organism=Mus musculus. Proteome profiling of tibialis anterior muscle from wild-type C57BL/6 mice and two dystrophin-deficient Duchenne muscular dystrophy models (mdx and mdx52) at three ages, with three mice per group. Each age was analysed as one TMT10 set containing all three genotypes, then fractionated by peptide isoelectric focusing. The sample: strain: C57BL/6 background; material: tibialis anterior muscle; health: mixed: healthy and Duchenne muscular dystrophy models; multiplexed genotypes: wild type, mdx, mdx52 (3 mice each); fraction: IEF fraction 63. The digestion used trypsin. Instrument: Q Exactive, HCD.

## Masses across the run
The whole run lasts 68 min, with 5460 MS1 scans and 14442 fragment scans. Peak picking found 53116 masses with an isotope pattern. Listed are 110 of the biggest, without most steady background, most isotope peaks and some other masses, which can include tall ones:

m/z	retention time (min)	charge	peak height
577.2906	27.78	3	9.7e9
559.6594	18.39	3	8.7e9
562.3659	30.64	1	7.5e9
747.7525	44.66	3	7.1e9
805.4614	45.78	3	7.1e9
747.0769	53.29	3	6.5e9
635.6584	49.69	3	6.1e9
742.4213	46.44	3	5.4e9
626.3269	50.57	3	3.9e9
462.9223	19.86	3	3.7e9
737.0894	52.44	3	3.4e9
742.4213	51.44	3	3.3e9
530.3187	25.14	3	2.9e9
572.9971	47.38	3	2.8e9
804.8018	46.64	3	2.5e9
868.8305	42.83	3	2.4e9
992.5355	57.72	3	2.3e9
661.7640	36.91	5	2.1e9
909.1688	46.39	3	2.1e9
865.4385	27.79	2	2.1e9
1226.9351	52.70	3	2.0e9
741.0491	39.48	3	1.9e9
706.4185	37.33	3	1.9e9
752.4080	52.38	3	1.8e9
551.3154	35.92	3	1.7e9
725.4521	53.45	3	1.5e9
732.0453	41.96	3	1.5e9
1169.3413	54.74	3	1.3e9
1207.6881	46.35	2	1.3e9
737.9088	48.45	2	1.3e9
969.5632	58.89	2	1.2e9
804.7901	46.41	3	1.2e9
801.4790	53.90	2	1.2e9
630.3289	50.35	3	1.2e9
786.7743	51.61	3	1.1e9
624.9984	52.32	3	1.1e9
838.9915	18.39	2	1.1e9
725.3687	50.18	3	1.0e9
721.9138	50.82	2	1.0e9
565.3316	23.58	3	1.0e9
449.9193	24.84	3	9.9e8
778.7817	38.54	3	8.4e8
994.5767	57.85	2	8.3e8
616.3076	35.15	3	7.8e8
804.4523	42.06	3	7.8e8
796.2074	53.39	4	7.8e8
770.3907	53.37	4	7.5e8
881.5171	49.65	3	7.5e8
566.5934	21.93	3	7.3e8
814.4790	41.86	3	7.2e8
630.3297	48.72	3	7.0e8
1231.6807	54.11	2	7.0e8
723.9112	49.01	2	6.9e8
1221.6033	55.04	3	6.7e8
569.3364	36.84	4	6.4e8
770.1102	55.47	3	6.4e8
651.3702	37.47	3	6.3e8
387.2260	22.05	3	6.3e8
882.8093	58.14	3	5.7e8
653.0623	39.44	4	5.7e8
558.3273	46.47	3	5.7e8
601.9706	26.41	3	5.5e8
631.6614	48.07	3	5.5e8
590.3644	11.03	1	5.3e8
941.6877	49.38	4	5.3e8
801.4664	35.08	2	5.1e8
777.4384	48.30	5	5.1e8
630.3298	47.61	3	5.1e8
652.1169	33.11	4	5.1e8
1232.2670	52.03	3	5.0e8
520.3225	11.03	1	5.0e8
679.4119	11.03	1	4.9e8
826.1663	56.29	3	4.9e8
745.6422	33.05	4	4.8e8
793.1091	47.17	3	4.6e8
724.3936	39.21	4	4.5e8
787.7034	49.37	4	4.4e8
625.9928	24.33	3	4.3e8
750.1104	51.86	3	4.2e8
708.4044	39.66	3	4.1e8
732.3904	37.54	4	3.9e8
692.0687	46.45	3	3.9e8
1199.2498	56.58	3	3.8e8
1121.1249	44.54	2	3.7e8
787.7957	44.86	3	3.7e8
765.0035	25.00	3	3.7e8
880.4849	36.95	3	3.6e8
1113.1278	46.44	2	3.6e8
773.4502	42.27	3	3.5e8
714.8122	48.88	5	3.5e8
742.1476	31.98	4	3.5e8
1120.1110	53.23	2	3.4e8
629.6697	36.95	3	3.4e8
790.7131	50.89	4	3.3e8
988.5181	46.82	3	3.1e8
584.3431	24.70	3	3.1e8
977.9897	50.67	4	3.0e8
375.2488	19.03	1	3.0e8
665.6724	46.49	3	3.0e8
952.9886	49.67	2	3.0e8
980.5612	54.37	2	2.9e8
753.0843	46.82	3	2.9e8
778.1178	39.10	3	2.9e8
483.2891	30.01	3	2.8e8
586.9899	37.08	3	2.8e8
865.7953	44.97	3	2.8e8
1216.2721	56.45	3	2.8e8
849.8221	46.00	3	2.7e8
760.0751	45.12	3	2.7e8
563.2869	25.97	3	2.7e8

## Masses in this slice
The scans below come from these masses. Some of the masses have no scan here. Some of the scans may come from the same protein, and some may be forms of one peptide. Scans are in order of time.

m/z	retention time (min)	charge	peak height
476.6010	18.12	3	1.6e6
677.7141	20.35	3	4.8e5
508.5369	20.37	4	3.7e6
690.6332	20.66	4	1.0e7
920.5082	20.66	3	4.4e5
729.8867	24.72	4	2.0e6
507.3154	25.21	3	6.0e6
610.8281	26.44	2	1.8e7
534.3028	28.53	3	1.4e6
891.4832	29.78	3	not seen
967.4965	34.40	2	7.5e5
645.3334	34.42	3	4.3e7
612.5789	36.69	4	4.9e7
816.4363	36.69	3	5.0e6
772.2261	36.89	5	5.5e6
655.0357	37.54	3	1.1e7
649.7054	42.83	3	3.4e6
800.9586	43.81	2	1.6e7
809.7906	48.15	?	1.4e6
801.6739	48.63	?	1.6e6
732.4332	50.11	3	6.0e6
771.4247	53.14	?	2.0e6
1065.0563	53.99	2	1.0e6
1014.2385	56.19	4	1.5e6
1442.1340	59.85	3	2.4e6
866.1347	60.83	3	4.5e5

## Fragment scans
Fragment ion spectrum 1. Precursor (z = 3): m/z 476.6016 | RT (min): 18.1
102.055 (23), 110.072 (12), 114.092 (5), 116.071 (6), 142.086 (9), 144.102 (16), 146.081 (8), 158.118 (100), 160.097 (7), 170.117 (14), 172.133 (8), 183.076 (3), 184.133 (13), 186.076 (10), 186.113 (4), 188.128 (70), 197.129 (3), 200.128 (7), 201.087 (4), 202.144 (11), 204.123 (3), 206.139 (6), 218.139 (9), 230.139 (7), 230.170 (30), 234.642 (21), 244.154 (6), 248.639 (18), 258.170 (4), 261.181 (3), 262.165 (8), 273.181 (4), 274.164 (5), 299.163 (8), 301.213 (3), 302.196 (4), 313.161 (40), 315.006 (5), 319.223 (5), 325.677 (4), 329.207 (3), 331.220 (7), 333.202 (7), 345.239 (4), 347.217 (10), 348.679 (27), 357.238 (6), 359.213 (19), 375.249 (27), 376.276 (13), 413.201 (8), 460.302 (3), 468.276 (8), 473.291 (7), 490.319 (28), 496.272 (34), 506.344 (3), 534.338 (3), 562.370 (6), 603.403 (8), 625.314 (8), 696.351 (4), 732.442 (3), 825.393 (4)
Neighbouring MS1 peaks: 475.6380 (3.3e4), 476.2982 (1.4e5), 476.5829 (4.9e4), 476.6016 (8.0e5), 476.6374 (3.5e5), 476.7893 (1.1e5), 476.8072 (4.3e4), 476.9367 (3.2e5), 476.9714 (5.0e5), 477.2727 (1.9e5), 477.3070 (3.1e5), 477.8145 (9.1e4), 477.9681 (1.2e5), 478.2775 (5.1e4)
Assignments: 376.276 (y1), 490.319 (y2), 603.403 (y3), 732.442 (y4), 359.213 (b1), 496.272 (b2), 248.639 (b2++), 625.314 (b3), 313.161 (b3++), 696.351 (b4), 348.679 (b4++), 825.393 (b5), 413.201 (b5++), 473.291 (y2-NH3), 331.220 (a1), 468.276 (a2), 102.055 (Imm-E), 110.072 (Imm-H), 230.170 (tag ion)
Call: (tmt)-EHEAEINK(tmt)
Probability correct: 0.99

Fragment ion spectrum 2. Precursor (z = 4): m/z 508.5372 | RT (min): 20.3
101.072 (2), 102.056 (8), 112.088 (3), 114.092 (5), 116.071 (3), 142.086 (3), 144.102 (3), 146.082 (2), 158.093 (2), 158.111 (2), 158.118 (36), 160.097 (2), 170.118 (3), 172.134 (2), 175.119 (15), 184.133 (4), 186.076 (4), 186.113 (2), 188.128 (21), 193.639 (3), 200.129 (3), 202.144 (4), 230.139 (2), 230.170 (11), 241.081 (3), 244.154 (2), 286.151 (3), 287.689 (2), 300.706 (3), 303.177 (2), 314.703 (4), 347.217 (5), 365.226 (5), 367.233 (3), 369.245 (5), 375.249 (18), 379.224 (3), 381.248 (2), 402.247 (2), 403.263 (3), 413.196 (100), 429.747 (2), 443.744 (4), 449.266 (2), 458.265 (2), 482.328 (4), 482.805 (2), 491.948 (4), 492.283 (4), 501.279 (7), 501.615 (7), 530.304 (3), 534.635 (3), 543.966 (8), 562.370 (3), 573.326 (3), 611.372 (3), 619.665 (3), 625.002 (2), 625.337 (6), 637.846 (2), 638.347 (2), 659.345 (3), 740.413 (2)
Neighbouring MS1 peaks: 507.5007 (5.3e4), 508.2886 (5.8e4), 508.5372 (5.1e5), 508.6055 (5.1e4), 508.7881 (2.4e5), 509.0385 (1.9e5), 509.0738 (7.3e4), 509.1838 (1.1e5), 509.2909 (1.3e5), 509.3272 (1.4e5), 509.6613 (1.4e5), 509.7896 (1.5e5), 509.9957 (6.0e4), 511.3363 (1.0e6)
Assignments: 175.119 (y1), 303.177 (y2), 402.247 (y3), 530.304 (y4), 659.345 (y5), 573.326 (y7++), 637.846 (y8++), 193.639 (b1++), 314.703 (b3++), 379.224 (b4++), 443.744 (b5++), 458.265 (b7+++), 501.279 (b8+++), 543.966 (b9+++), 158.093 (y1-NH3), 286.151 (y2-NH3), 482.328 (b2-NH3), 611.372 (b3-NH3), 740.413 (b4-NH3), 101.072 (Imm-Q), 102.056 (Imm-E), 112.088 (Imm-R-NH3), 230.170 (tag ion), 501.615 (b8+++ isotope), 638.347 (y8++ isotope)
Call: (tmt)-RLEEEEK(tmt)EQVQR
Probability correct: 0.99

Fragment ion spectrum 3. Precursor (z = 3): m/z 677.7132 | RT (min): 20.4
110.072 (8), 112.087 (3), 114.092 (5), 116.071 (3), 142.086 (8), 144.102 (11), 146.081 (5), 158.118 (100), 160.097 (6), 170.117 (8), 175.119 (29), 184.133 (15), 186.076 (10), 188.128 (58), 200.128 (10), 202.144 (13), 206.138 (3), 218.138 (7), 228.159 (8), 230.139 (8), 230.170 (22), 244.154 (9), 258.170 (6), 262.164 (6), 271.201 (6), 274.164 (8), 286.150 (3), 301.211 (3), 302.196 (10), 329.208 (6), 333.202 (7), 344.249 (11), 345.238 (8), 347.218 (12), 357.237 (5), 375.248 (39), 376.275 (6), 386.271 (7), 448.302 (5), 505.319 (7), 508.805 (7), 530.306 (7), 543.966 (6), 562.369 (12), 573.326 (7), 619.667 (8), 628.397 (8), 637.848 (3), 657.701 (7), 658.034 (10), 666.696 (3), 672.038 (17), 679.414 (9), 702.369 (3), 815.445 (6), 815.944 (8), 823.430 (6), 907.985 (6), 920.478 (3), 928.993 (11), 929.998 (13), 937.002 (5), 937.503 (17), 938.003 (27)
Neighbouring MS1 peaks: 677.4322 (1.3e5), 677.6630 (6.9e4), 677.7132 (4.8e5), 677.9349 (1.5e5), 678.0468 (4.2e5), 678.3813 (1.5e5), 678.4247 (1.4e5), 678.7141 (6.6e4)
Same neutral mass as scan 2, in a different charge state and at about the same time. Shared peaks include scan 2's y1, y4, y7++ and y8++.
Assignments: 175.119 (y1), 530.306 (y4), 508.805 (y6++), 573.326 (y7++), 637.848 (y8++), 702.369 (y9++), 823.430 (y11++), 386.271 (b1), 628.397 (b3), 815.445 (b9++), 286.150 (y2-NH3), 672.038 (p-NH3+++), 112.087 (Imm-R-NH3), 230.170 (tag ion), 815.944 (b9++ isotope)
Call: (tmt)-RLEEEEK(tmt)EQVQR
Probability correct: 0.99

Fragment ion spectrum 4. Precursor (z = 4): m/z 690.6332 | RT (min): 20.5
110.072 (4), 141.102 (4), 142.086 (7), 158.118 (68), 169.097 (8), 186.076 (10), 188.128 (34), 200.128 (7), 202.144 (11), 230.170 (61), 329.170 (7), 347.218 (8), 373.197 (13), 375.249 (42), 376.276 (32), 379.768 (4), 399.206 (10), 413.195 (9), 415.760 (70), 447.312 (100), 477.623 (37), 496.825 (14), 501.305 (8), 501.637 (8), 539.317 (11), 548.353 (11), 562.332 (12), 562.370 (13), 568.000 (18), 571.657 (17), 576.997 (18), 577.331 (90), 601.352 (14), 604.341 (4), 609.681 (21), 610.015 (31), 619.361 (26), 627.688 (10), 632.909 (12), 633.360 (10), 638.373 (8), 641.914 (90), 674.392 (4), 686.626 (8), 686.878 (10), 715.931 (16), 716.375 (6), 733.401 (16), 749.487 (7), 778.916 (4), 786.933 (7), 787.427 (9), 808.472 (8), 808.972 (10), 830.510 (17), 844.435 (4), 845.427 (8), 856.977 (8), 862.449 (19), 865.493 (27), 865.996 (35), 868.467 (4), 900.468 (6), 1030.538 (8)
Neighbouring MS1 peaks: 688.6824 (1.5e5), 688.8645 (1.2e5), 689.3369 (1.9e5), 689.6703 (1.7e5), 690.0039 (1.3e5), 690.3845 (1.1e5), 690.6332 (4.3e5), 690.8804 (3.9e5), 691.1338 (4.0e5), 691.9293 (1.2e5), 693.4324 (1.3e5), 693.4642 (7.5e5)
Assignments: 376.276 (y1), 447.312 (y2), 619.361 (y4), 733.401 (y5), 862.449 (y6), 1030.538 (y8), 830.510 (b4), 415.760 (b4++), 715.931 (b8++), 477.623 (b8+++), 501.305 (b9+++), 808.472 (b10++), 539.317 (b10+++), 865.493 (b11++), 577.331 (b11+++), 609.681 (b12+++), 633.360 (b13+++), 601.352 (y4-H2O), 716.375 (y5-NH3), 844.435 (y6-H2O), 845.427 (y6-NH3), 856.977 (b11-NH3++), 141.102 (int PA-CO), 169.097 (int PA), 230.170 (tag ion), 501.637 (b9+++ isotope), 610.015 (b12+++ isotope), 808.972 (b10++ isotope), 865.996 (b11++ isotope)
Call: (tmt)-GK(tmt)ADAGK(tmt)DANNPAENGDAK(tmt)
Probability correct: 0.99

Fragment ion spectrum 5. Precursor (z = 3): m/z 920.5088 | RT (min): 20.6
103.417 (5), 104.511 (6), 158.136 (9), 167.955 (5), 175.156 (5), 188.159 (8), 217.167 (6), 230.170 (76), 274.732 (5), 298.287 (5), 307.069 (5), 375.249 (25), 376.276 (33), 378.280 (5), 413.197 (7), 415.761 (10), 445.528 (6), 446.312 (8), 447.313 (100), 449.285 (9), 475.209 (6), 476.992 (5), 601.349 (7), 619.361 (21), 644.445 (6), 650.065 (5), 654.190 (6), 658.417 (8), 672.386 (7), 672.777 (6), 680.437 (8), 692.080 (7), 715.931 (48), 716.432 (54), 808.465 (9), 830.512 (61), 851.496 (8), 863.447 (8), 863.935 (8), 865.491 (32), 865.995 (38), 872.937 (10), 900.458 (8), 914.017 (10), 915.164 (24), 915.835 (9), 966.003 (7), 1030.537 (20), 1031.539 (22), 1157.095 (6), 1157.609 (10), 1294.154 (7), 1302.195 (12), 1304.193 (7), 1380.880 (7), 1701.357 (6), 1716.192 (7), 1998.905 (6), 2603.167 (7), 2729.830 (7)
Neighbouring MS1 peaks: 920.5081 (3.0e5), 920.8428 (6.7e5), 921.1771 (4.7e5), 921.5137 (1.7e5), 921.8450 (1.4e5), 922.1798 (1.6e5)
Same neutral mass as scan 4, at another charge and at about the same time. Shared peaks include that scan's b4++, b8++, b10++, b11++, y1, y2, y4 and y8.
Assignments: 376.276 (y1), 447.313 (y2), 619.361 (y4), 1030.537 (y8), 644.445 (b2), 830.512 (b4), 415.761 (b4++), 658.417 (b7++), 715.931 (b8++), 808.465 (b10++), 865.491 (b11++), 914.017 (b12++), 1157.095 (b17++), 601.349 (y4-H2O), 230.170 (tag ion), 716.432 (b8++ isotope), 865.995 (b11++ isotope), 1031.539 (y8 isotope)
Call: (tmt)-GK(tmt)ADAGK(tmt)DANNPAENGDAK(tmt)
Probability correct: 0.99

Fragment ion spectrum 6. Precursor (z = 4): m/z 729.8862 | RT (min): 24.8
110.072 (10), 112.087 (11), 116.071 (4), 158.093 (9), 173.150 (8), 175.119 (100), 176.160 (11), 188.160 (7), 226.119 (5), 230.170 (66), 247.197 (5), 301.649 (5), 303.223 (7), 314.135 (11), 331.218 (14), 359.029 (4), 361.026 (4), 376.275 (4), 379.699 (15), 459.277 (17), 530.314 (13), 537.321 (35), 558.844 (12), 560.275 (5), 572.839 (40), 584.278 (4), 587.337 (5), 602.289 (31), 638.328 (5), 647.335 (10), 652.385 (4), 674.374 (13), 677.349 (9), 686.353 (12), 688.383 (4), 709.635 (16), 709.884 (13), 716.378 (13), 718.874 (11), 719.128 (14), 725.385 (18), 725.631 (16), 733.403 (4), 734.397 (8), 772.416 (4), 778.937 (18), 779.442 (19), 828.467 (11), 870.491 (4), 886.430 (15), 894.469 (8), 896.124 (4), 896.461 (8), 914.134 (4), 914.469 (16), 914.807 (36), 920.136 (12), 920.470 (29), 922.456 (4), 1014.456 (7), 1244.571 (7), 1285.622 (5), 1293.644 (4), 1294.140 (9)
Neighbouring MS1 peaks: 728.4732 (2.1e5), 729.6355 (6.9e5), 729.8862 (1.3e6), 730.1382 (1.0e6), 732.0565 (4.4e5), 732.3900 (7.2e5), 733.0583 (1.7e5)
Assignments: 175.119 (y1), 602.289 (y5), 301.649 (y5++), 379.699 (y6++), 886.430 (y16++), 331.218 (b1), 459.277 (b2), 530.314 (b3), 587.337 (b4), 716.378 (b5), 537.321 (b6++), 572.839 (b7++), 778.937 (b11++), 828.467 (b12++), 914.469 (b22+++), 158.093 (y1-NH3), 584.278 (y5-H2O), 1014.456 (y9-NH3), 303.223 (a1), 688.383 (a5), 725.385 (p-NH3++++), 226.119 (int PQ), 314.135 (int PTD), 112.087 (Imm-R-NH3), 230.170 (tag ion), 725.631 (p-NH3++++ isotope), 779.442 (b11++ isotope), 914.807 (b22+++ isotope)
Call: (tmt)-TQAGEK(tmt)APTDVVTQGSERPQSDR picked at isotope +1
Probability correct: 0.99

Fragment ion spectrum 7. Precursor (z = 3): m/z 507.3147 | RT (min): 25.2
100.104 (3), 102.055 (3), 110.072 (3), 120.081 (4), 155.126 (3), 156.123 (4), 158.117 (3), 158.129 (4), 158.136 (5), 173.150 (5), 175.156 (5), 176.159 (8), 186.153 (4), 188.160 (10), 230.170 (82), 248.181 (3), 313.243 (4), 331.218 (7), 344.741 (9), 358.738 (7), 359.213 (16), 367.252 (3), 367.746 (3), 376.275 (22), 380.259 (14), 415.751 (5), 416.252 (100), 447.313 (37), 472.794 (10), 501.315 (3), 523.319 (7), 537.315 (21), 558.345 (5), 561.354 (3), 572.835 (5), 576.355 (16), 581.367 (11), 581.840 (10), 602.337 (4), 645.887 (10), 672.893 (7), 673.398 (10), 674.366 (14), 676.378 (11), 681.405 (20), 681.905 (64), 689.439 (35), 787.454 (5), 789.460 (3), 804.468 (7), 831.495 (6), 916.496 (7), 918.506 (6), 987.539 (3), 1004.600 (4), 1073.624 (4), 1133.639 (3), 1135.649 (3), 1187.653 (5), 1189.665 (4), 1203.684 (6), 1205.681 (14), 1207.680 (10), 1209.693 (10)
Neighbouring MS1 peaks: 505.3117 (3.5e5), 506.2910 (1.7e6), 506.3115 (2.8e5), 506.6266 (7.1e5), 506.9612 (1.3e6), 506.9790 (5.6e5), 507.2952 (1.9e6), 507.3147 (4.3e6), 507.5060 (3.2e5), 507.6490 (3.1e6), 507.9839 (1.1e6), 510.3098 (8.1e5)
Assignments: 376.275 (y1), 447.313 (y2), 576.355 (y3), 689.439 (y4), 804.468 (y5), 581.367 (y6++), 359.213 (b1), 358.738 (b2++), 831.495 (b3), 416.252 (b3++), 472.794 (b4++), 1073.624 (b5), 537.315 (b5++), 572.835 (b6++), 558.345 (y3-H2O), 331.218 (a1), 501.315 (p-H2O+++), 102.055 (Imm-E), 230.170 (tag ion)
Call: (tmt)-EK(tmt)DLEAK(tmt)
Probability correct: 0.85
Could also be: (tmt)-EK(tmt)DIEAK(tmt) (0.15)
These differ only by I and L, which have the same mass.

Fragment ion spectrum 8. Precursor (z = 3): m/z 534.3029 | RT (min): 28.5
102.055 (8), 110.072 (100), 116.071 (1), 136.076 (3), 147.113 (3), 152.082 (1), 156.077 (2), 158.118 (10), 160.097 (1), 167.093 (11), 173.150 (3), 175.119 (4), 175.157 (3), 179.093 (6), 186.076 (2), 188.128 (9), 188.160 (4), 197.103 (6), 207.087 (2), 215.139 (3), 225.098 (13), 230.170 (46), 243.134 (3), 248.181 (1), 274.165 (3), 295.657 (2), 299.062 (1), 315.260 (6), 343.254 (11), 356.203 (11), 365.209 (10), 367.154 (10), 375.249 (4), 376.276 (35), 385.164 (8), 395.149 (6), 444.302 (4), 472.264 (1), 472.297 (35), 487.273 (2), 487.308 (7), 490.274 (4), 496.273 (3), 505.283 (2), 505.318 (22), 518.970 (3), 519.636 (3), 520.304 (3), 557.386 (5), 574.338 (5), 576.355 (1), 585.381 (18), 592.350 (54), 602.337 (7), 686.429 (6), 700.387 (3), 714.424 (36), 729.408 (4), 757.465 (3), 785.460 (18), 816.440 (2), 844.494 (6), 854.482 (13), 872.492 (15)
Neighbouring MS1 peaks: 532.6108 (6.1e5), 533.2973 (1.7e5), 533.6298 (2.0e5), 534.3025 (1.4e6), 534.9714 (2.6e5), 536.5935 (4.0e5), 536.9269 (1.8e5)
Assignments: 376.276 (y1), 505.318 (y2), 592.350 (y3), 729.408 (y4), 365.209 (y4++), 816.440 (y5), 343.254 (b1), 472.297 (b2), 585.381 (b3), 714.424 (b4), 785.460 (b5), 872.492 (b6), 505.283 (b7++), 487.308 (y2-H2O), 574.338 (y3-H2O), 356.203 (y4-H2O++), 854.482 (b6-H2O), 496.273 (b7-H2O++), 315.260 (a1), 444.302 (a2), 557.386 (a3), 686.429 (a4), 757.465 (a5), 844.494 (a6), 197.103 (int SH-CO), 207.087 (int SH-H2O), 215.139 (int EI-CO), 225.098 (int SH), 243.134 (int EI), 102.055 (Imm-E), 110.072 (Imm-H), 230.170 (tag ion)
Call: (tmt)-LEIEASHSEK(tmt)
Probability correct: 0.99

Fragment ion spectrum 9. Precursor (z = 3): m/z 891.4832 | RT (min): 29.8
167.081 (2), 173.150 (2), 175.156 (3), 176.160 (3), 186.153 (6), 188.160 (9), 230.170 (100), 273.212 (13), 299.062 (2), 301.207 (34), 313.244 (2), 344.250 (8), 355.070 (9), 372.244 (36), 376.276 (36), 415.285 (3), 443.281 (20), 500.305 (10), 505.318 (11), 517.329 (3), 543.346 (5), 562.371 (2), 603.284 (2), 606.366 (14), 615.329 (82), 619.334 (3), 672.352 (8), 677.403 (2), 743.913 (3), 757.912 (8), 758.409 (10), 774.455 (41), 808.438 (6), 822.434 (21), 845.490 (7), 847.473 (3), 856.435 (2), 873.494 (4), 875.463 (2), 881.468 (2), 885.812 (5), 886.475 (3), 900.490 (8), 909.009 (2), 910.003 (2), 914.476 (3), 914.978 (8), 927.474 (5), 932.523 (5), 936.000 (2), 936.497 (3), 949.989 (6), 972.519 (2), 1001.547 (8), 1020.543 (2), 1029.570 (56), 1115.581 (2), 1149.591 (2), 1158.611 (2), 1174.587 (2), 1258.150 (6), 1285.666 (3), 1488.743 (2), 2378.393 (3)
Assignments: 376.276 (y1), 505.318 (y2), 606.366 (y3), 677.403 (y4), 774.455 (y5), 845.490 (y6), 932.523 (y7), 1029.570 (y8), 1158.611 (y9), 873.494 (y12++), 909.009 (y13++), 1115.581 (y18++), 301.207 (b1), 372.244 (b2), 443.281 (b3), 500.305 (b4), 615.329 (b5), 672.352 (b6), 856.435 (b8), 927.474 (b9), 757.912 (b12++), 822.434 (b13++), 914.476 (b15++), 949.989 (b16++), 900.490 (y13-NH3++), 273.212 (a1), 344.250 (a2), 415.285 (a3), 885.812 (p-NH3+++), 230.170 (tag ion), 758.409 (b12++ isotope)
Call: (tmt)-AAAGDGPSASE(me)K(tmt)EPSAPATEK(tmt)
Probability correct: 0.85

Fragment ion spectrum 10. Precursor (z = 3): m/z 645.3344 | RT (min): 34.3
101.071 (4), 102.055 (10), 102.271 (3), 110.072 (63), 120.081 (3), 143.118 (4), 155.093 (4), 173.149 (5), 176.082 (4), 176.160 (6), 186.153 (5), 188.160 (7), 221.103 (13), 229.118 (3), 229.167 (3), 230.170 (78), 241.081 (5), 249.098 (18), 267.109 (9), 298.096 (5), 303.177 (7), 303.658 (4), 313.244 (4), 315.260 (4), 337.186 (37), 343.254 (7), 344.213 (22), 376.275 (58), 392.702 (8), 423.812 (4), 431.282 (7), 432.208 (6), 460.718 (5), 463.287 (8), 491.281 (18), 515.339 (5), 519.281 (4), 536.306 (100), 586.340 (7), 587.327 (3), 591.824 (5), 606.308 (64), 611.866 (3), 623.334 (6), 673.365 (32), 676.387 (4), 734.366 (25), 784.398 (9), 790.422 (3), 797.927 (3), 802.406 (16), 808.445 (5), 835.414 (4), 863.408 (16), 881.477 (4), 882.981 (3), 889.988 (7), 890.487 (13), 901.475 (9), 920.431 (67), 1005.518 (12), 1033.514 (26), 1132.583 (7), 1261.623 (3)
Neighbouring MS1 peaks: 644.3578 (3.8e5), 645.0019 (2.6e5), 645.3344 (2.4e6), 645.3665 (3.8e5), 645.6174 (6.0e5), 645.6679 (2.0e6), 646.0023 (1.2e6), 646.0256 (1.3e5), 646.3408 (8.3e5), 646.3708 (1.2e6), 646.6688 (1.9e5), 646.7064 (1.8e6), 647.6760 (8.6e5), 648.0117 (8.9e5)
Assignments: 376.275 (y1), 536.306 (y2), 673.365 (y3), 337.186 (y3++), 802.406 (y4), 901.475 (y5), 344.213 (b1), 491.281 (b2), 606.308 (b3), 734.366 (b4), 863.408 (b5), 920.431 (b6), 1033.514 (b7), 1132.583 (b8), 1261.623 (b9), 519.281 (y2-NH3), 784.398 (y4-H2O), 392.702 (y4-H2O++), 463.287 (a2), 835.414 (a5), 1005.518 (a7), 229.118 (int VE), 249.098 (int EH-H2O), 267.109 (int EH), 298.096 (int HC(cam)), 101.071 (Imm-Q), 102.055 (Imm-E), 110.072 (Imm-H), 120.081 (Imm-F), 230.170 (tag ion)
Call: (tmt)-NFDQEGLVEHC(cam)K(tmt)
Probability correct: 0.99

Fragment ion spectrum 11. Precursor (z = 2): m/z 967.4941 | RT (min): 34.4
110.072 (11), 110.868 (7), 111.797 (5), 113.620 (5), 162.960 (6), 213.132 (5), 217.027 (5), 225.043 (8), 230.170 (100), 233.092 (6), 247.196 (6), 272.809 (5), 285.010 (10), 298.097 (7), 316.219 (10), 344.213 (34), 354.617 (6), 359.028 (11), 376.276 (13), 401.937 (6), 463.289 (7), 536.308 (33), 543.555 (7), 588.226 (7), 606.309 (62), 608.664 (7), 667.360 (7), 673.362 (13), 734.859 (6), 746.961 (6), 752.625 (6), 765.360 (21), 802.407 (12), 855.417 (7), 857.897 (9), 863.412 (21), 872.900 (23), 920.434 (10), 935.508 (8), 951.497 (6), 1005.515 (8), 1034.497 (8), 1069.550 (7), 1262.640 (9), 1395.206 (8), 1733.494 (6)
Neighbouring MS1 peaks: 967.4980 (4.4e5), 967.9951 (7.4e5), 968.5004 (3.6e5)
The same neutral mass as scan 10, at another charge and at about the same time. Shared peaks include scan 10's b1, b3, b5, b6, y1, y2, y3 and y4.
Assignments: 376.276 (y1), 536.308 (y2), 673.362 (y3), 802.407 (y4), 344.213 (b1), 606.309 (b3), 863.412 (b5), 920.434 (b6), 316.219 (a1), 463.289 (a2), 110.072 (Imm-H), 230.170 (tag ion)
Call: (tmt)-NFDQEGLVEHC(cam)K(tmt)
Probability correct: 0.99

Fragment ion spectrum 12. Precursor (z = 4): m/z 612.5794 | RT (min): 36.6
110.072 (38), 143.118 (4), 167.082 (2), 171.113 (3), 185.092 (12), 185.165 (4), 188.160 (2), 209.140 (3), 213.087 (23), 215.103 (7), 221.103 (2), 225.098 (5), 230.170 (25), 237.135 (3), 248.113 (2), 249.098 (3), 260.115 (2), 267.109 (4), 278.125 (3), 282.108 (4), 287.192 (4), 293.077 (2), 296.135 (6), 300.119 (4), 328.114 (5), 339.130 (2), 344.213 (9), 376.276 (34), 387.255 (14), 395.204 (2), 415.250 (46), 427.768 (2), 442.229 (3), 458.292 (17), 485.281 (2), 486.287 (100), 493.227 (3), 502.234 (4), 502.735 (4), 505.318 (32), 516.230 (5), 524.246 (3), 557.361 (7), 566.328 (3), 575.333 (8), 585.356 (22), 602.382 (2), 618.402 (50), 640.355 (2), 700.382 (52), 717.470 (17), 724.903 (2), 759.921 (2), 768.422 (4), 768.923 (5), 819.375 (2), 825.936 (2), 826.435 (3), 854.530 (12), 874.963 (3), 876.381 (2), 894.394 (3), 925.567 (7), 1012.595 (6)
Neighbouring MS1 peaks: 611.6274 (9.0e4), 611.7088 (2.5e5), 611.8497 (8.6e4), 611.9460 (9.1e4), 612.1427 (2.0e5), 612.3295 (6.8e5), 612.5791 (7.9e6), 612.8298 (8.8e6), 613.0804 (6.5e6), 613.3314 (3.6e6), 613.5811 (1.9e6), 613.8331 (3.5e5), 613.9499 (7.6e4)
Assignments: 376.276 (y1), 505.318 (y2), 618.402 (y3), 717.470 (y4), 854.530 (y5), 427.768 (y5++), 925.567 (y6), 1012.595 (y7), 575.333 (y8++), 724.903 (y11++), 768.422 (y12++), 825.936 (y13++), 287.192 (b1), 344.213 (b2), 415.250 (b3), 486.287 (b4), 585.356 (b5), 700.382 (b6), 566.328 (y8-H2O++), 387.255 (a3), 458.292 (a4), 557.361 (a5), 143.118 (int AV-CO), 171.113 (int AV), 185.092 (int DP-CO), 209.140 (int HV-CO), 213.087 (int DP), 215.103 (int VD), 225.098 (int HS), 237.135 (int HV), 249.098 (int EH-H2O), 267.109 (int EH), 278.125 (int HSA-H2O), 282.108 (int PDS-H2O), 296.135 (int HSA), 300.119 (int PDS), 328.114 (int DPD), 395.204 (int SAHV), 110.072 (Imm-H), 230.170 (tag ion), 768.923 (y12++ isotope), 826.435 (y13++ isotope)
Call: (tmt)-GGAAVDPDSGLEHSAHVLEK(tmt)
Probability correct: 0.99

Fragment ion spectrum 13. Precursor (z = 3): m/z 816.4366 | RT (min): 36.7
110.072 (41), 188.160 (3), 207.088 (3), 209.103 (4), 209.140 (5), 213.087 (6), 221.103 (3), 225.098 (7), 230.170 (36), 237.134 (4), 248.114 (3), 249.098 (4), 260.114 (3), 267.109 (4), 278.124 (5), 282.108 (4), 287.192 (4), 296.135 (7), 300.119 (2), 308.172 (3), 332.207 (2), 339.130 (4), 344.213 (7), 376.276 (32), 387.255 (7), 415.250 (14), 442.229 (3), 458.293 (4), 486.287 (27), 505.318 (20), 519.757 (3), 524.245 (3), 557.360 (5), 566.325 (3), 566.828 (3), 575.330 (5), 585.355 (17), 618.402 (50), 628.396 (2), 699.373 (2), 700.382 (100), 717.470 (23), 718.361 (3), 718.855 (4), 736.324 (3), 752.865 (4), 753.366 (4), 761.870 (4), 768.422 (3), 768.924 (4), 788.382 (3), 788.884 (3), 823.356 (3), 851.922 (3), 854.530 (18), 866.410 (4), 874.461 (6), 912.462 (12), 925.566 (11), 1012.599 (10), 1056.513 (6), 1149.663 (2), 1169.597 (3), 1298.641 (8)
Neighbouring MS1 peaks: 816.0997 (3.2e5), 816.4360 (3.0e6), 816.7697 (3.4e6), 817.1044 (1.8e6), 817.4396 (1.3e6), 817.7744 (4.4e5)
The same neutral mass as scan 12, in a different charge state and at about the same time. Shared peaks include that scan's y2, y3, y4, y5, y6, y7, y8++ and y12++.
Assignments: 376.276 (y1), 505.318 (y2), 618.402 (y3), 717.470 (y4), 854.530 (y5), 925.566 (y6), 1012.599 (y7), 1149.663 (y8), 575.330 (y8++), 768.422 (y12++), 874.461 (y14++), 287.192 (b1), 344.213 (b2), 415.250 (b3), 486.287 (b4), 585.355 (b5), 700.382 (b6), 912.462 (b8), 1056.513 (b10), 1169.597 (b11), 1298.641 (b12), 718.361 (b13++), 761.870 (b14++), 566.325 (y8-H2O++), 752.865 (b14-H2O++), 788.382 (b15-H2O++), 387.255 (a3), 458.293 (a4), 557.360 (a5), 207.088 (int HS-H2O), 209.103 (int AH), 209.140 (int HV-CO), 213.087 (int DP), 225.098 (int HS), 237.134 (int HV), 249.098 (int EH-H2O), 267.109 (int EH), 278.124 (int HSA-H2O), 282.108 (int PDS-H2O), 296.135 (int HSA), 300.119 (int PDS), 308.172 (int AHV), 110.072 (Imm-H), 230.170 (tag ion), 566.828 (y8-H2O++ isotope), 753.366 (b14-H2O++ isotope), 768.924 (y12++ isotope), 788.884 (b15-H2O++ isotope)
Call: (tmt)-GGAAVDPDSGLEHSAHVLEK(tmt)
Probability correct: 0.99

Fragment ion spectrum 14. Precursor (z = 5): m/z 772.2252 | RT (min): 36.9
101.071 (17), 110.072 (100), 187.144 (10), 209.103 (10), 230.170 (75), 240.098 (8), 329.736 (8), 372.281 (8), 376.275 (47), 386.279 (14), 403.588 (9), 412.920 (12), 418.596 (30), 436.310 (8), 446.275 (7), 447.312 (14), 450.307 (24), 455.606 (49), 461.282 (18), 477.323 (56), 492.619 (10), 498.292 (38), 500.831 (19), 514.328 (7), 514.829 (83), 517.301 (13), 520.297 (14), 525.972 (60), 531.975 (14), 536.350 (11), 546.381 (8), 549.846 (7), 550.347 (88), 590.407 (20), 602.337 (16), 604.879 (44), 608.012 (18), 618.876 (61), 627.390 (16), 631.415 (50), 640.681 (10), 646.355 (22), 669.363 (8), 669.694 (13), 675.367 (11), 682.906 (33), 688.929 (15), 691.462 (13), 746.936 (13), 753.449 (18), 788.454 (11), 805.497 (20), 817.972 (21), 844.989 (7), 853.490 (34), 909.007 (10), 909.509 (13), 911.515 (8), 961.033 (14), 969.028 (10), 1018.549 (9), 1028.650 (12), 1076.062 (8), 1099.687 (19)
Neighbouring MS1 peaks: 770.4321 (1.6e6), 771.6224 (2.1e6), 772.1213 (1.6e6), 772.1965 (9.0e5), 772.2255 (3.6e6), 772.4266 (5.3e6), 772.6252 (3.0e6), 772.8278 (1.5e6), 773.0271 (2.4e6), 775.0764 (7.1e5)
Assignments: 376.275 (y1), 477.323 (y2), 590.407 (y3), 691.462 (y4), 805.497 (y5), 631.415 (y7++), 688.929 (y8++), 753.449 (y9++), 817.972 (y10++), 853.490 (y11++), 961.033 (y13++), 1018.549 (y14++), 1076.062 (y15++), 329.736 (b2++), 386.279 (b3++), 450.307 (b4++), 1028.650 (b5), 514.829 (b5++), 1099.687 (b6), 550.347 (b6++), 618.876 (b7++), 412.920 (b7+++), 682.906 (b8++), 455.606 (b8+++), 746.936 (b9++), 498.292 (b9+++), 531.975 (b10+++), 911.515 (b12++), 608.012 (b12+++), 969.028 (b13++), 646.355 (b13+++), 675.367 (b14+++), 909.007 (y12-NH3++), 788.454 (b10-H2O++), 844.989 (b11-H2O++), 209.103 (int AH), 602.337 (int EDK(tmt)), 101.071 (Imm-Q), 110.072 (Imm-H), 230.170 (tag ion), 909.509 (y12-NH3++ isotope)
Call: (tmt)-K(tmt)ALQEAHQQTLDDSQAEEDK(tmt)VNTLTK(tmt)
Probability correct: 0.75

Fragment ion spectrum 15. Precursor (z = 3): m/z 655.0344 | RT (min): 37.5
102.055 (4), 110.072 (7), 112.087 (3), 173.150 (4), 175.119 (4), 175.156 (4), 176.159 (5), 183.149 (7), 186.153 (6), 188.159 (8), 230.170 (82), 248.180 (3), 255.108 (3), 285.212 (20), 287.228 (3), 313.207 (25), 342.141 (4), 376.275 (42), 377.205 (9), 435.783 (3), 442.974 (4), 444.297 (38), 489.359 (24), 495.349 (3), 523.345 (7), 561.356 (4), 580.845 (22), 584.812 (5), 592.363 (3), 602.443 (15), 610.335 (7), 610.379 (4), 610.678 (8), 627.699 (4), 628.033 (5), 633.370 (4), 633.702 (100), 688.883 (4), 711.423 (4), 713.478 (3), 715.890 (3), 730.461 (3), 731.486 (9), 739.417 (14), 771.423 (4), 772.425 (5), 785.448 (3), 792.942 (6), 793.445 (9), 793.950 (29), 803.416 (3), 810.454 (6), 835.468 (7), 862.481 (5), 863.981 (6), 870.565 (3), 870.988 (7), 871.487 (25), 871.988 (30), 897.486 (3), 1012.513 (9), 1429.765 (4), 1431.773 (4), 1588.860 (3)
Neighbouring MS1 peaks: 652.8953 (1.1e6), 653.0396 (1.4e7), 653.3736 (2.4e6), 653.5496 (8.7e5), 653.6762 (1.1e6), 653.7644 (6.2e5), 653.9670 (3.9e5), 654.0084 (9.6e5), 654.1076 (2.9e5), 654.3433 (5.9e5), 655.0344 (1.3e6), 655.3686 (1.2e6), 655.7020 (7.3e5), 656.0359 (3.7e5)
Assignments: 376.275 (y1), 489.359 (y2), 602.443 (y3), 731.486 (y4), 444.297 (y5++), 580.845 (y8++), 688.883 (y10++), 793.950 (y12++), 377.205 (b1), 803.416 (b5), 713.478 (y4-H2O), 870.565 (y5-NH3), 435.783 (y5-NH3++), 523.345 (b3-CH4SO), 610.379 (b4-CH4SO), 739.417 (b5-CH4SO), 810.454 (b6-CH4SO), 897.486 (b7-CH4SO), 1012.513 (b8-CH4SO), 633.702 (p-CH4SO+++), 102.055 (Imm-E), 112.087 (Imm-R-NH3), 230.170 (tag ion)
Call: (tmt)-M(ox)PLSEASDRELLK(tmt)
Probability correct: 0.99

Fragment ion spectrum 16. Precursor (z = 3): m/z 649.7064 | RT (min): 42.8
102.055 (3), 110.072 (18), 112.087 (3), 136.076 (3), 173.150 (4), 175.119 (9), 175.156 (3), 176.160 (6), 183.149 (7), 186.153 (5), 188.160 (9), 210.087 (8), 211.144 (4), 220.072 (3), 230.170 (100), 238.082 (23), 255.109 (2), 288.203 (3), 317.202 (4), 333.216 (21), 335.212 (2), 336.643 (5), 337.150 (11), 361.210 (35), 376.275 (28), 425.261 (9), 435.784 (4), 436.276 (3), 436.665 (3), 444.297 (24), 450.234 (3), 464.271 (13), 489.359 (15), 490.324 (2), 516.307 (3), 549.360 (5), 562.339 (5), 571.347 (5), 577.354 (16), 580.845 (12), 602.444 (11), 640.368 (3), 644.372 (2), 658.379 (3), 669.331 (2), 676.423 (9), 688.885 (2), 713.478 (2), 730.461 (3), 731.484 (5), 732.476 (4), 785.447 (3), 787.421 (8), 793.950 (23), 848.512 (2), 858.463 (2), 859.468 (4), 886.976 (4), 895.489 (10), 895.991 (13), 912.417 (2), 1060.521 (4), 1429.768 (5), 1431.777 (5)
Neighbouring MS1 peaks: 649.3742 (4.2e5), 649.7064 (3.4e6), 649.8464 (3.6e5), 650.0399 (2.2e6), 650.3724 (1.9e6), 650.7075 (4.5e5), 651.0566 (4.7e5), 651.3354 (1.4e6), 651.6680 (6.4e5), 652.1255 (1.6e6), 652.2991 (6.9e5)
Against scan 15, this peptide measures about 15.98 Da lighter. Recurring here: scan 15's y1, y2, y3, y4, y5++, y8++, y10++ and y12++. Moved by the same mass: scan 15's b5 to 787.421.
Assignments: 376.275 (y1), 489.359 (y2), 602.444 (y3), 731.484 (y4), 444.297 (y5++), 580.845 (y8++), 688.885 (y10++), 793.950 (y12++), 361.210 (b1), 571.347 (b3), 658.379 (b4), 787.421 (b5), 858.463 (b6), 1060.521 (b8), 713.478 (y4-H2O), 435.784 (y5-NH3++), 640.368 (b4-H2O), 333.216 (a1), 102.055 (Imm-E), 112.087 (Imm-R-NH3), 230.170 (tag ion)
Call: (tmt)-MPLSEASDRELLK(tmt)
Probability correct: 0.99

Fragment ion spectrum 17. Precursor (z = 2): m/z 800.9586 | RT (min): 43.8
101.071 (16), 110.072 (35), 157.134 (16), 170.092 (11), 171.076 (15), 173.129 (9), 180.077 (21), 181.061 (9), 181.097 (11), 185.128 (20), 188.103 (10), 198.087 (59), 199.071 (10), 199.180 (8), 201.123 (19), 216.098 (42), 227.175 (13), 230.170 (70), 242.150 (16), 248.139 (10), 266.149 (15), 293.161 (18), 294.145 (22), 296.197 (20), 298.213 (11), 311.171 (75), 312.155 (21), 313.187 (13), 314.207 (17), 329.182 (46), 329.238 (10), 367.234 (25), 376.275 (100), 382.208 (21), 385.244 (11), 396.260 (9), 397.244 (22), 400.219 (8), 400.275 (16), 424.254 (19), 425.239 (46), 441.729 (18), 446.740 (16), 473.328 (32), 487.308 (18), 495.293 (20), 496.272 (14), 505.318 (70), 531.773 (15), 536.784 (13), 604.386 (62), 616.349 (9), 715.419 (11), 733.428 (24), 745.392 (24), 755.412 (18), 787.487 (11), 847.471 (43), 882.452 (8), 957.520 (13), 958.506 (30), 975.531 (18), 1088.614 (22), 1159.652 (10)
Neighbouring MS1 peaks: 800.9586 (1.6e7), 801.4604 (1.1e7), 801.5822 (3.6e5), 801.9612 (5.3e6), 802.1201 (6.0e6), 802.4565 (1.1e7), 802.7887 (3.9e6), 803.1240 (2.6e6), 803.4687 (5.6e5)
Assignments: 376.275 (y1), 505.318 (y2), 604.386 (y3), 733.428 (y4), 847.471 (y5), 975.531 (y6), 1088.614 (y7), 1159.652 (y8), 216.098 (b2), 329.182 (b3), 487.308 (y2-H2O), 715.419 (y4-H2O), 957.520 (y6-H2O), 958.506 (y6-NH3), 198.087 (b2-H2O), 199.071 (b2-NH3), 311.171 (b3-H2O), 312.155 (b3-NH3), 424.254 (b4-H2O), 425.239 (b4-NH3), 495.293 (b5-H2O), 496.272 (b5-NH3), 101.071 (a1), 188.103 (a2), 157.134 (int LA-CO), 173.129 (int SI-CO), 185.128 (int LA), 199.180 (int IL-CO), 201.123 (int SI), 227.175 (int IL), 242.150 (int IQ), 296.197 (int SIL-H2O), 298.213 (int ILA), 313.187 (int AIQ), 314.207 (int SIL), 385.244 (int SILA), 230.170 (tag ion)
Call: QSILAIQNEVEK(tmt)
Probability correct: 0.99

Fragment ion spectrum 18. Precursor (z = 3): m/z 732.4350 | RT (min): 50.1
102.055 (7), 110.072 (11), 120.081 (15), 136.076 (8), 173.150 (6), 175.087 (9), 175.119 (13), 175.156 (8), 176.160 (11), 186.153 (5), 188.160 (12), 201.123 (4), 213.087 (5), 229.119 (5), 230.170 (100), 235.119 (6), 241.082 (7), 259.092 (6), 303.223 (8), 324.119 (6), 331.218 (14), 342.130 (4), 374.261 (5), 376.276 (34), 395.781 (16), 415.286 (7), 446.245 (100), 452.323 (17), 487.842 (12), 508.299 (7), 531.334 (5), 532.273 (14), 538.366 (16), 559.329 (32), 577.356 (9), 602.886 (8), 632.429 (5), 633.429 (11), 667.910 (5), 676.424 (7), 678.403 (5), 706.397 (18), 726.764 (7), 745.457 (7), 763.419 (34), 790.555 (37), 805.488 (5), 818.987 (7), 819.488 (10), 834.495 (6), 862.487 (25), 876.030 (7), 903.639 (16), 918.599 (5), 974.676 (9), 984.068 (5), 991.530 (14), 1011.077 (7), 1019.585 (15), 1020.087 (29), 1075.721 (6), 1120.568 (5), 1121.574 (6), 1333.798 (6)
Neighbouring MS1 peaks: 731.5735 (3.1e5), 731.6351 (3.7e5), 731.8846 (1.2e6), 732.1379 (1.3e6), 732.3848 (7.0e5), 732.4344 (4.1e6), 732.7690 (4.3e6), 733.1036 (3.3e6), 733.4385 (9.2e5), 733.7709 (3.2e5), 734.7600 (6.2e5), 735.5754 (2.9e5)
Assignments: 376.276 (y1), 790.555 (y3), 395.781 (y3++), 903.639 (y4), 452.323 (y4++), 974.676 (y5), 487.842 (y5++), 1075.721 (y6), 538.366 (y6++), 602.886 (y7++), 1333.798 (y8), 745.457 (y10++), 818.987 (y11++), 331.218 (b1), 446.245 (b2), 559.329 (b3), 706.397 (b4), 763.419 (b5), 862.487 (b6), 991.530 (b7), 1120.568 (b8), 303.223 (a1), 531.334 (a3), 678.403 (a4), 834.495 (a6), 726.764 (p-NH3+++), 201.123 (int DI-CO), 229.119 (int DI), 241.082 (int EE-H2O), 259.092 (int EE), 415.286 (int GK(tmt)), 102.055 (Imm-E), 120.081 (Imm-F), 230.170 (tag ion), 819.488 (y11++ isotope), 1121.574 (b8 isotope)
Call: (tmt)-TDIFGVEETAIGK(tmt)K(tmt)
Probability correct: 0.99

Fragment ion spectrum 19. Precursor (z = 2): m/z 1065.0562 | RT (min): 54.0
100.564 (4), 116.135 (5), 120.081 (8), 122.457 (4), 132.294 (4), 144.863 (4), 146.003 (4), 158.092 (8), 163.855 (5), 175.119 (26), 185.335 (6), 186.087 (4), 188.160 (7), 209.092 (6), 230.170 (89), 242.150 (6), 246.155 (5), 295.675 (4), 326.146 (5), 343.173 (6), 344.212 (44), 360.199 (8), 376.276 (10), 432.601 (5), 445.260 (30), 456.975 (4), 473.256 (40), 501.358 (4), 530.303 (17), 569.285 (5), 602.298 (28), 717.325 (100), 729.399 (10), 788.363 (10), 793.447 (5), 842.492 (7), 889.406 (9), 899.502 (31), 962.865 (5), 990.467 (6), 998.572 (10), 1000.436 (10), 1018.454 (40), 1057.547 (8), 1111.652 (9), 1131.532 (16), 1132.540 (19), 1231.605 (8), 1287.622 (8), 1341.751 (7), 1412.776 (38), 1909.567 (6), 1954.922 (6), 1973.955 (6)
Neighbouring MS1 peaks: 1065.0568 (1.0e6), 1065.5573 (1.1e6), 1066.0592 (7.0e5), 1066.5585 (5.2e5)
Assignments: 175.119 (y1), 246.155 (y2), 360.199 (y3), 530.303 (y5), 729.399 (y7), 842.492 (y8), 899.502 (y9), 998.572 (y10), 1111.652 (y11), 1341.751 (y13), 1412.776 (y14), 344.212 (b1), 473.256 (b2), 602.298 (b3), 717.325 (b4), 788.363 (b5), 889.406 (b6), 1018.454 (b7), 1131.532 (b8), 1287.622 (b10), 158.092 (y1-NH3), 343.173 (y3-NH3), 1000.436 (b7-H2O), 445.260 (a2), 186.087 (int NA), 242.150 (int GLA), 230.170 (tag ion), 1132.540 (b8 isotope)
Call: (tmt)-NEEDATELVGLAQAVNAR
Probability correct: 0.99

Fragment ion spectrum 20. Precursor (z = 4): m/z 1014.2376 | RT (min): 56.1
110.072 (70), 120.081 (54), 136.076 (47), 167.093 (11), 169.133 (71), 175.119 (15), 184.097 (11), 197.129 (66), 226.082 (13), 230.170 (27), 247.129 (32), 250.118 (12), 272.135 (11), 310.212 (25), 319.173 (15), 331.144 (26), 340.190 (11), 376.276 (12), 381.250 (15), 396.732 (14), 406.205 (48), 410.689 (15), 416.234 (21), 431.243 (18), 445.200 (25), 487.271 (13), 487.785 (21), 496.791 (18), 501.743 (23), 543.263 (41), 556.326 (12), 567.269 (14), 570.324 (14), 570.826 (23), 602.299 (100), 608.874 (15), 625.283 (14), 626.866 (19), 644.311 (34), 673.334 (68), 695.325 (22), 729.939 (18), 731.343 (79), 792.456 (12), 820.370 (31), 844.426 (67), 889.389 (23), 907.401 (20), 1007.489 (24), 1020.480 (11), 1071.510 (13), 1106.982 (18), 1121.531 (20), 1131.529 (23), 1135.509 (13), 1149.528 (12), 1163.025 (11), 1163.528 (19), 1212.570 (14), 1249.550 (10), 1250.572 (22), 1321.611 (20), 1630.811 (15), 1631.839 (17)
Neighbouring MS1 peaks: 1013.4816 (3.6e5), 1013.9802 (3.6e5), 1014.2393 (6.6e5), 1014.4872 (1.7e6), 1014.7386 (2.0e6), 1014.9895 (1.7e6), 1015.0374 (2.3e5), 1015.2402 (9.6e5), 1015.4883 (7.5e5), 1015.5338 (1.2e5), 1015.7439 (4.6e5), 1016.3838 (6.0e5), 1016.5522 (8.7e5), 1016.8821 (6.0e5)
Assignments: 175.119 (y1), 319.173 (y3), 406.205 (y4), 543.263 (y5), 272.135 (y5++), 644.311 (y6), 731.343 (y7), 844.426 (y8), 1007.489 (y9), 1121.531 (y10), 1250.572 (y11), 1321.611 (y12), 1630.811 (y15), 416.234 (b2), 487.271 (b3), 602.299 (b4), 673.334 (b5), 820.370 (b6), 907.401 (b7), 1020.480 (b8), 1135.509 (b9), 1249.550 (b11), 1163.025 (b21++), 1212.570 (b22++), 889.389 (b7-H2O), 1071.510 (b9-CH4SO), 169.133 (int VP-CO), 197.129 (int VP), 310.212 (int LVP), 331.144 (int C(cam)GL), 381.250 (int PVLA), 110.072 (Imm-H), 120.081 (Imm-F), 136.076 (Imm-Y), 230.170 (tag ion), 1163.528 (b21++ isotope)
Call: (tmt)-GEADAM(ox)SLDGGFAYVAGHC(cam)GLVPVLAENYLSTHSSGR
Probability correct: 0.99

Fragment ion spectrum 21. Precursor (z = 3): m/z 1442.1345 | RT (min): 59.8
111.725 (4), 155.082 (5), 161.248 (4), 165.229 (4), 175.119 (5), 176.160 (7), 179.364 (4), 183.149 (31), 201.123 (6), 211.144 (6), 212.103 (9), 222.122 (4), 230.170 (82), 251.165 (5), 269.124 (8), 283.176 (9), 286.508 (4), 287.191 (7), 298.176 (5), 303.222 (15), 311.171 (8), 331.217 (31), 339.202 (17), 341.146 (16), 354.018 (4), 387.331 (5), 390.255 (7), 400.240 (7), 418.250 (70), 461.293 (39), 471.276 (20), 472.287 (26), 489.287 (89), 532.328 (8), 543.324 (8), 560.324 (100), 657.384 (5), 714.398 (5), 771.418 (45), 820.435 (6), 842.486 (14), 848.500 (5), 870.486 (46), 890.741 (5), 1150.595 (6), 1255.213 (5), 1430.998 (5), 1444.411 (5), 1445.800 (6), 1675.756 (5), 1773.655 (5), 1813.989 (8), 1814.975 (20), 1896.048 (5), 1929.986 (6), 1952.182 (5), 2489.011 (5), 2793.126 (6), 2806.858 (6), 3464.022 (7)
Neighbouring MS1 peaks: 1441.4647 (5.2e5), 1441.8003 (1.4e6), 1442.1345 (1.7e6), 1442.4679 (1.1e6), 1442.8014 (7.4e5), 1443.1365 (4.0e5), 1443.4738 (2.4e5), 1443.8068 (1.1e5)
Assignments: -
Call: no reliable match

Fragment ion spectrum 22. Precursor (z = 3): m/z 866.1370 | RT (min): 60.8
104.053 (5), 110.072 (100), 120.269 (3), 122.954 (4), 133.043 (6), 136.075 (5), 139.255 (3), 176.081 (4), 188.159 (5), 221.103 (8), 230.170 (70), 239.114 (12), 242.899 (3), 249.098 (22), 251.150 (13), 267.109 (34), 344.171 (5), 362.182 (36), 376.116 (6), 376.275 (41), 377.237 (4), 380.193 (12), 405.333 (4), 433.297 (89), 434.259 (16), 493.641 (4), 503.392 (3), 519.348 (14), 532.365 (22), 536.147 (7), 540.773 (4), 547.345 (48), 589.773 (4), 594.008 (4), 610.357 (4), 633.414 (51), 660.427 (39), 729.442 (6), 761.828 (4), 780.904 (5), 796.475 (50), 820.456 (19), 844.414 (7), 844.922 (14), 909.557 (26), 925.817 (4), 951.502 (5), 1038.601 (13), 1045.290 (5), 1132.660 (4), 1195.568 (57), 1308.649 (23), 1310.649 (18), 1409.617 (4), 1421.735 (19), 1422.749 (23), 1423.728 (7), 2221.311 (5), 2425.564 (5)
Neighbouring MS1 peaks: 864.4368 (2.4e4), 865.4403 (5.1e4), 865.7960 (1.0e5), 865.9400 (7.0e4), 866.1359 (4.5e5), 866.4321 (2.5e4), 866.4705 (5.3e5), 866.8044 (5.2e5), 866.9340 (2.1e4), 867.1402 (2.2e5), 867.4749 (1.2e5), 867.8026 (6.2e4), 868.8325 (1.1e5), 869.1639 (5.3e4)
Assignments: 376.275 (y1), 433.297 (y2), 532.365 (y3), 633.414 (y4), 796.475 (y5), 909.557 (y6), 1038.601 (y7), 377.237 (b1), 434.259 (b2), 547.345 (b3), 660.427 (b4), 820.456 (b5), 951.502 (b6), 1195.568 (b8), 1308.649 (b9), 1421.735 (b10), 844.414 (b12++), 519.348 (a3), 239.114 (int HE-CO), 249.098 (int HE-H2O), 251.150 (int IH), 267.109 (int HE), 362.182 (int IHE-H2O), 376.116 (int MED), 380.193 (int IHE), 536.147 (int C(cam)MED), 104.053 (Imm-M), 110.072 (Imm-H), 133.043 (Imm-C(cam)), 136.075 (Imm-Y), 230.170 (tag ion), 1422.749 (b10 isotope)
Call: (tmt)-FGIIC(cam)MEDLIHEIYTVGK(tmt)
Probability correct: 0.99

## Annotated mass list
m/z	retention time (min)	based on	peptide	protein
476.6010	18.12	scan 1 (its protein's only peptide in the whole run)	(tmt)-EHEAEINK(tmt)	Gcc2 (rests on one peptide)
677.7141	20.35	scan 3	(tmt)-RLEEEEK(tmt)EQVQR	Kif16b
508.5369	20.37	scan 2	(tmt)-RLEEEEK(tmt)EQVQR	Kif16b
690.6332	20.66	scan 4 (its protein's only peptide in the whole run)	(tmt)-GK(tmt)ADAGK(tmt)DANNPAENGDAK(tmt)	Hmgn2 (rests on one peptide)
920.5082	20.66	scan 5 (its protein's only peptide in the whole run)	(tmt)-GK(tmt)ADAGK(tmt)DANNPAENGDAK(tmt)	Hmgn2 (rests on one peptide)
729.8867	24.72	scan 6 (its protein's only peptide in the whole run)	(tmt)-TQAGEK(tmt)APTDVVTQGSERPQSDR picked at isotope +1	Alpk3 (rests on one peptide)
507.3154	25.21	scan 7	(tmt)-EK(tmt)DLEAK(tmt)	Kif16b (or a close relative)
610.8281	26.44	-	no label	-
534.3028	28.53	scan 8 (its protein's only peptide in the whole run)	(tmt)-LEIEASHSEK(tmt)	Mtus1 (rests on one peptide)
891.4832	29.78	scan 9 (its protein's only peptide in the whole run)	(tmt)-AAAGDGPSASE(me)K(tmt)EPSAPATEK(tmt)	Mylk2 (rests on one peptide)
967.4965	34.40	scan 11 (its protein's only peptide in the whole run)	(tmt)-NFDQEGLVEHC(cam)K(tmt)	Rnf114 (rests on one peptide)
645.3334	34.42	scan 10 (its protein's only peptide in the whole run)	(tmt)-NFDQEGLVEHC(cam)K(tmt)	Rnf114 (rests on one peptide)
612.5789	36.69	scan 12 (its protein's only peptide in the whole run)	(tmt)-GGAAVDPDSGLEHSAHVLEK(tmt)	Parp1 (rests on one peptide)
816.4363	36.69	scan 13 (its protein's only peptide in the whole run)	(tmt)-GGAAVDPDSGLEHSAHVLEK(tmt)	Parp1 (rests on one peptide)
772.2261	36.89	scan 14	(tmt)-K(tmt)ALQEAHQQTLDDSQAEEDK(tmt)VNTLTK(tmt) (uncertain)	-
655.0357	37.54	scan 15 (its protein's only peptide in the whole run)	(tmt)-M(ox)PLSEASDRELLK(tmt)	Gfm2 (rests on one peptide)
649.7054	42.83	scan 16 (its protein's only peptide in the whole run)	(tmt)-MPLSEASDRELLK(tmt)	Gfm2 (rests on one peptide)
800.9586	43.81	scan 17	QSILAIQNEVEK(tmt)	Actn2
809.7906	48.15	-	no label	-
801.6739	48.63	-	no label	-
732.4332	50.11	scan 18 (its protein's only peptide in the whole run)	(tmt)-TDIFGVEETAIGK(tmt)K(tmt)	Sf3a1 (rests on one peptide)
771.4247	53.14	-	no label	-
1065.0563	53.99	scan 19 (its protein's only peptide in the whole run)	(tmt)-NEEDATELVGLAQAVNAR	Uba1 (rests on one peptide)
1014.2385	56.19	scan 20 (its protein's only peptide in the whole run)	(tmt)-GEADAM(ox)SLDGGFAYVAGHC(cam)GLVPVLAENYLSTHSSGR	Inhca (rests on one peptide)
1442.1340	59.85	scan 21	no label	-
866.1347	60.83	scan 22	(tmt)-FGIIC(cam)MEDLIHEIYTVGK(tmt)	Rpl7

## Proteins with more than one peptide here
- Scans 2, 3 and 7: 2 peptides of Kinesin-like protein KIF16B (Kif16b, B1AVY7). These scans cover residues 17-23 and 749-760 of its 1312 residues. 1 of the peptides could also come from a close relative.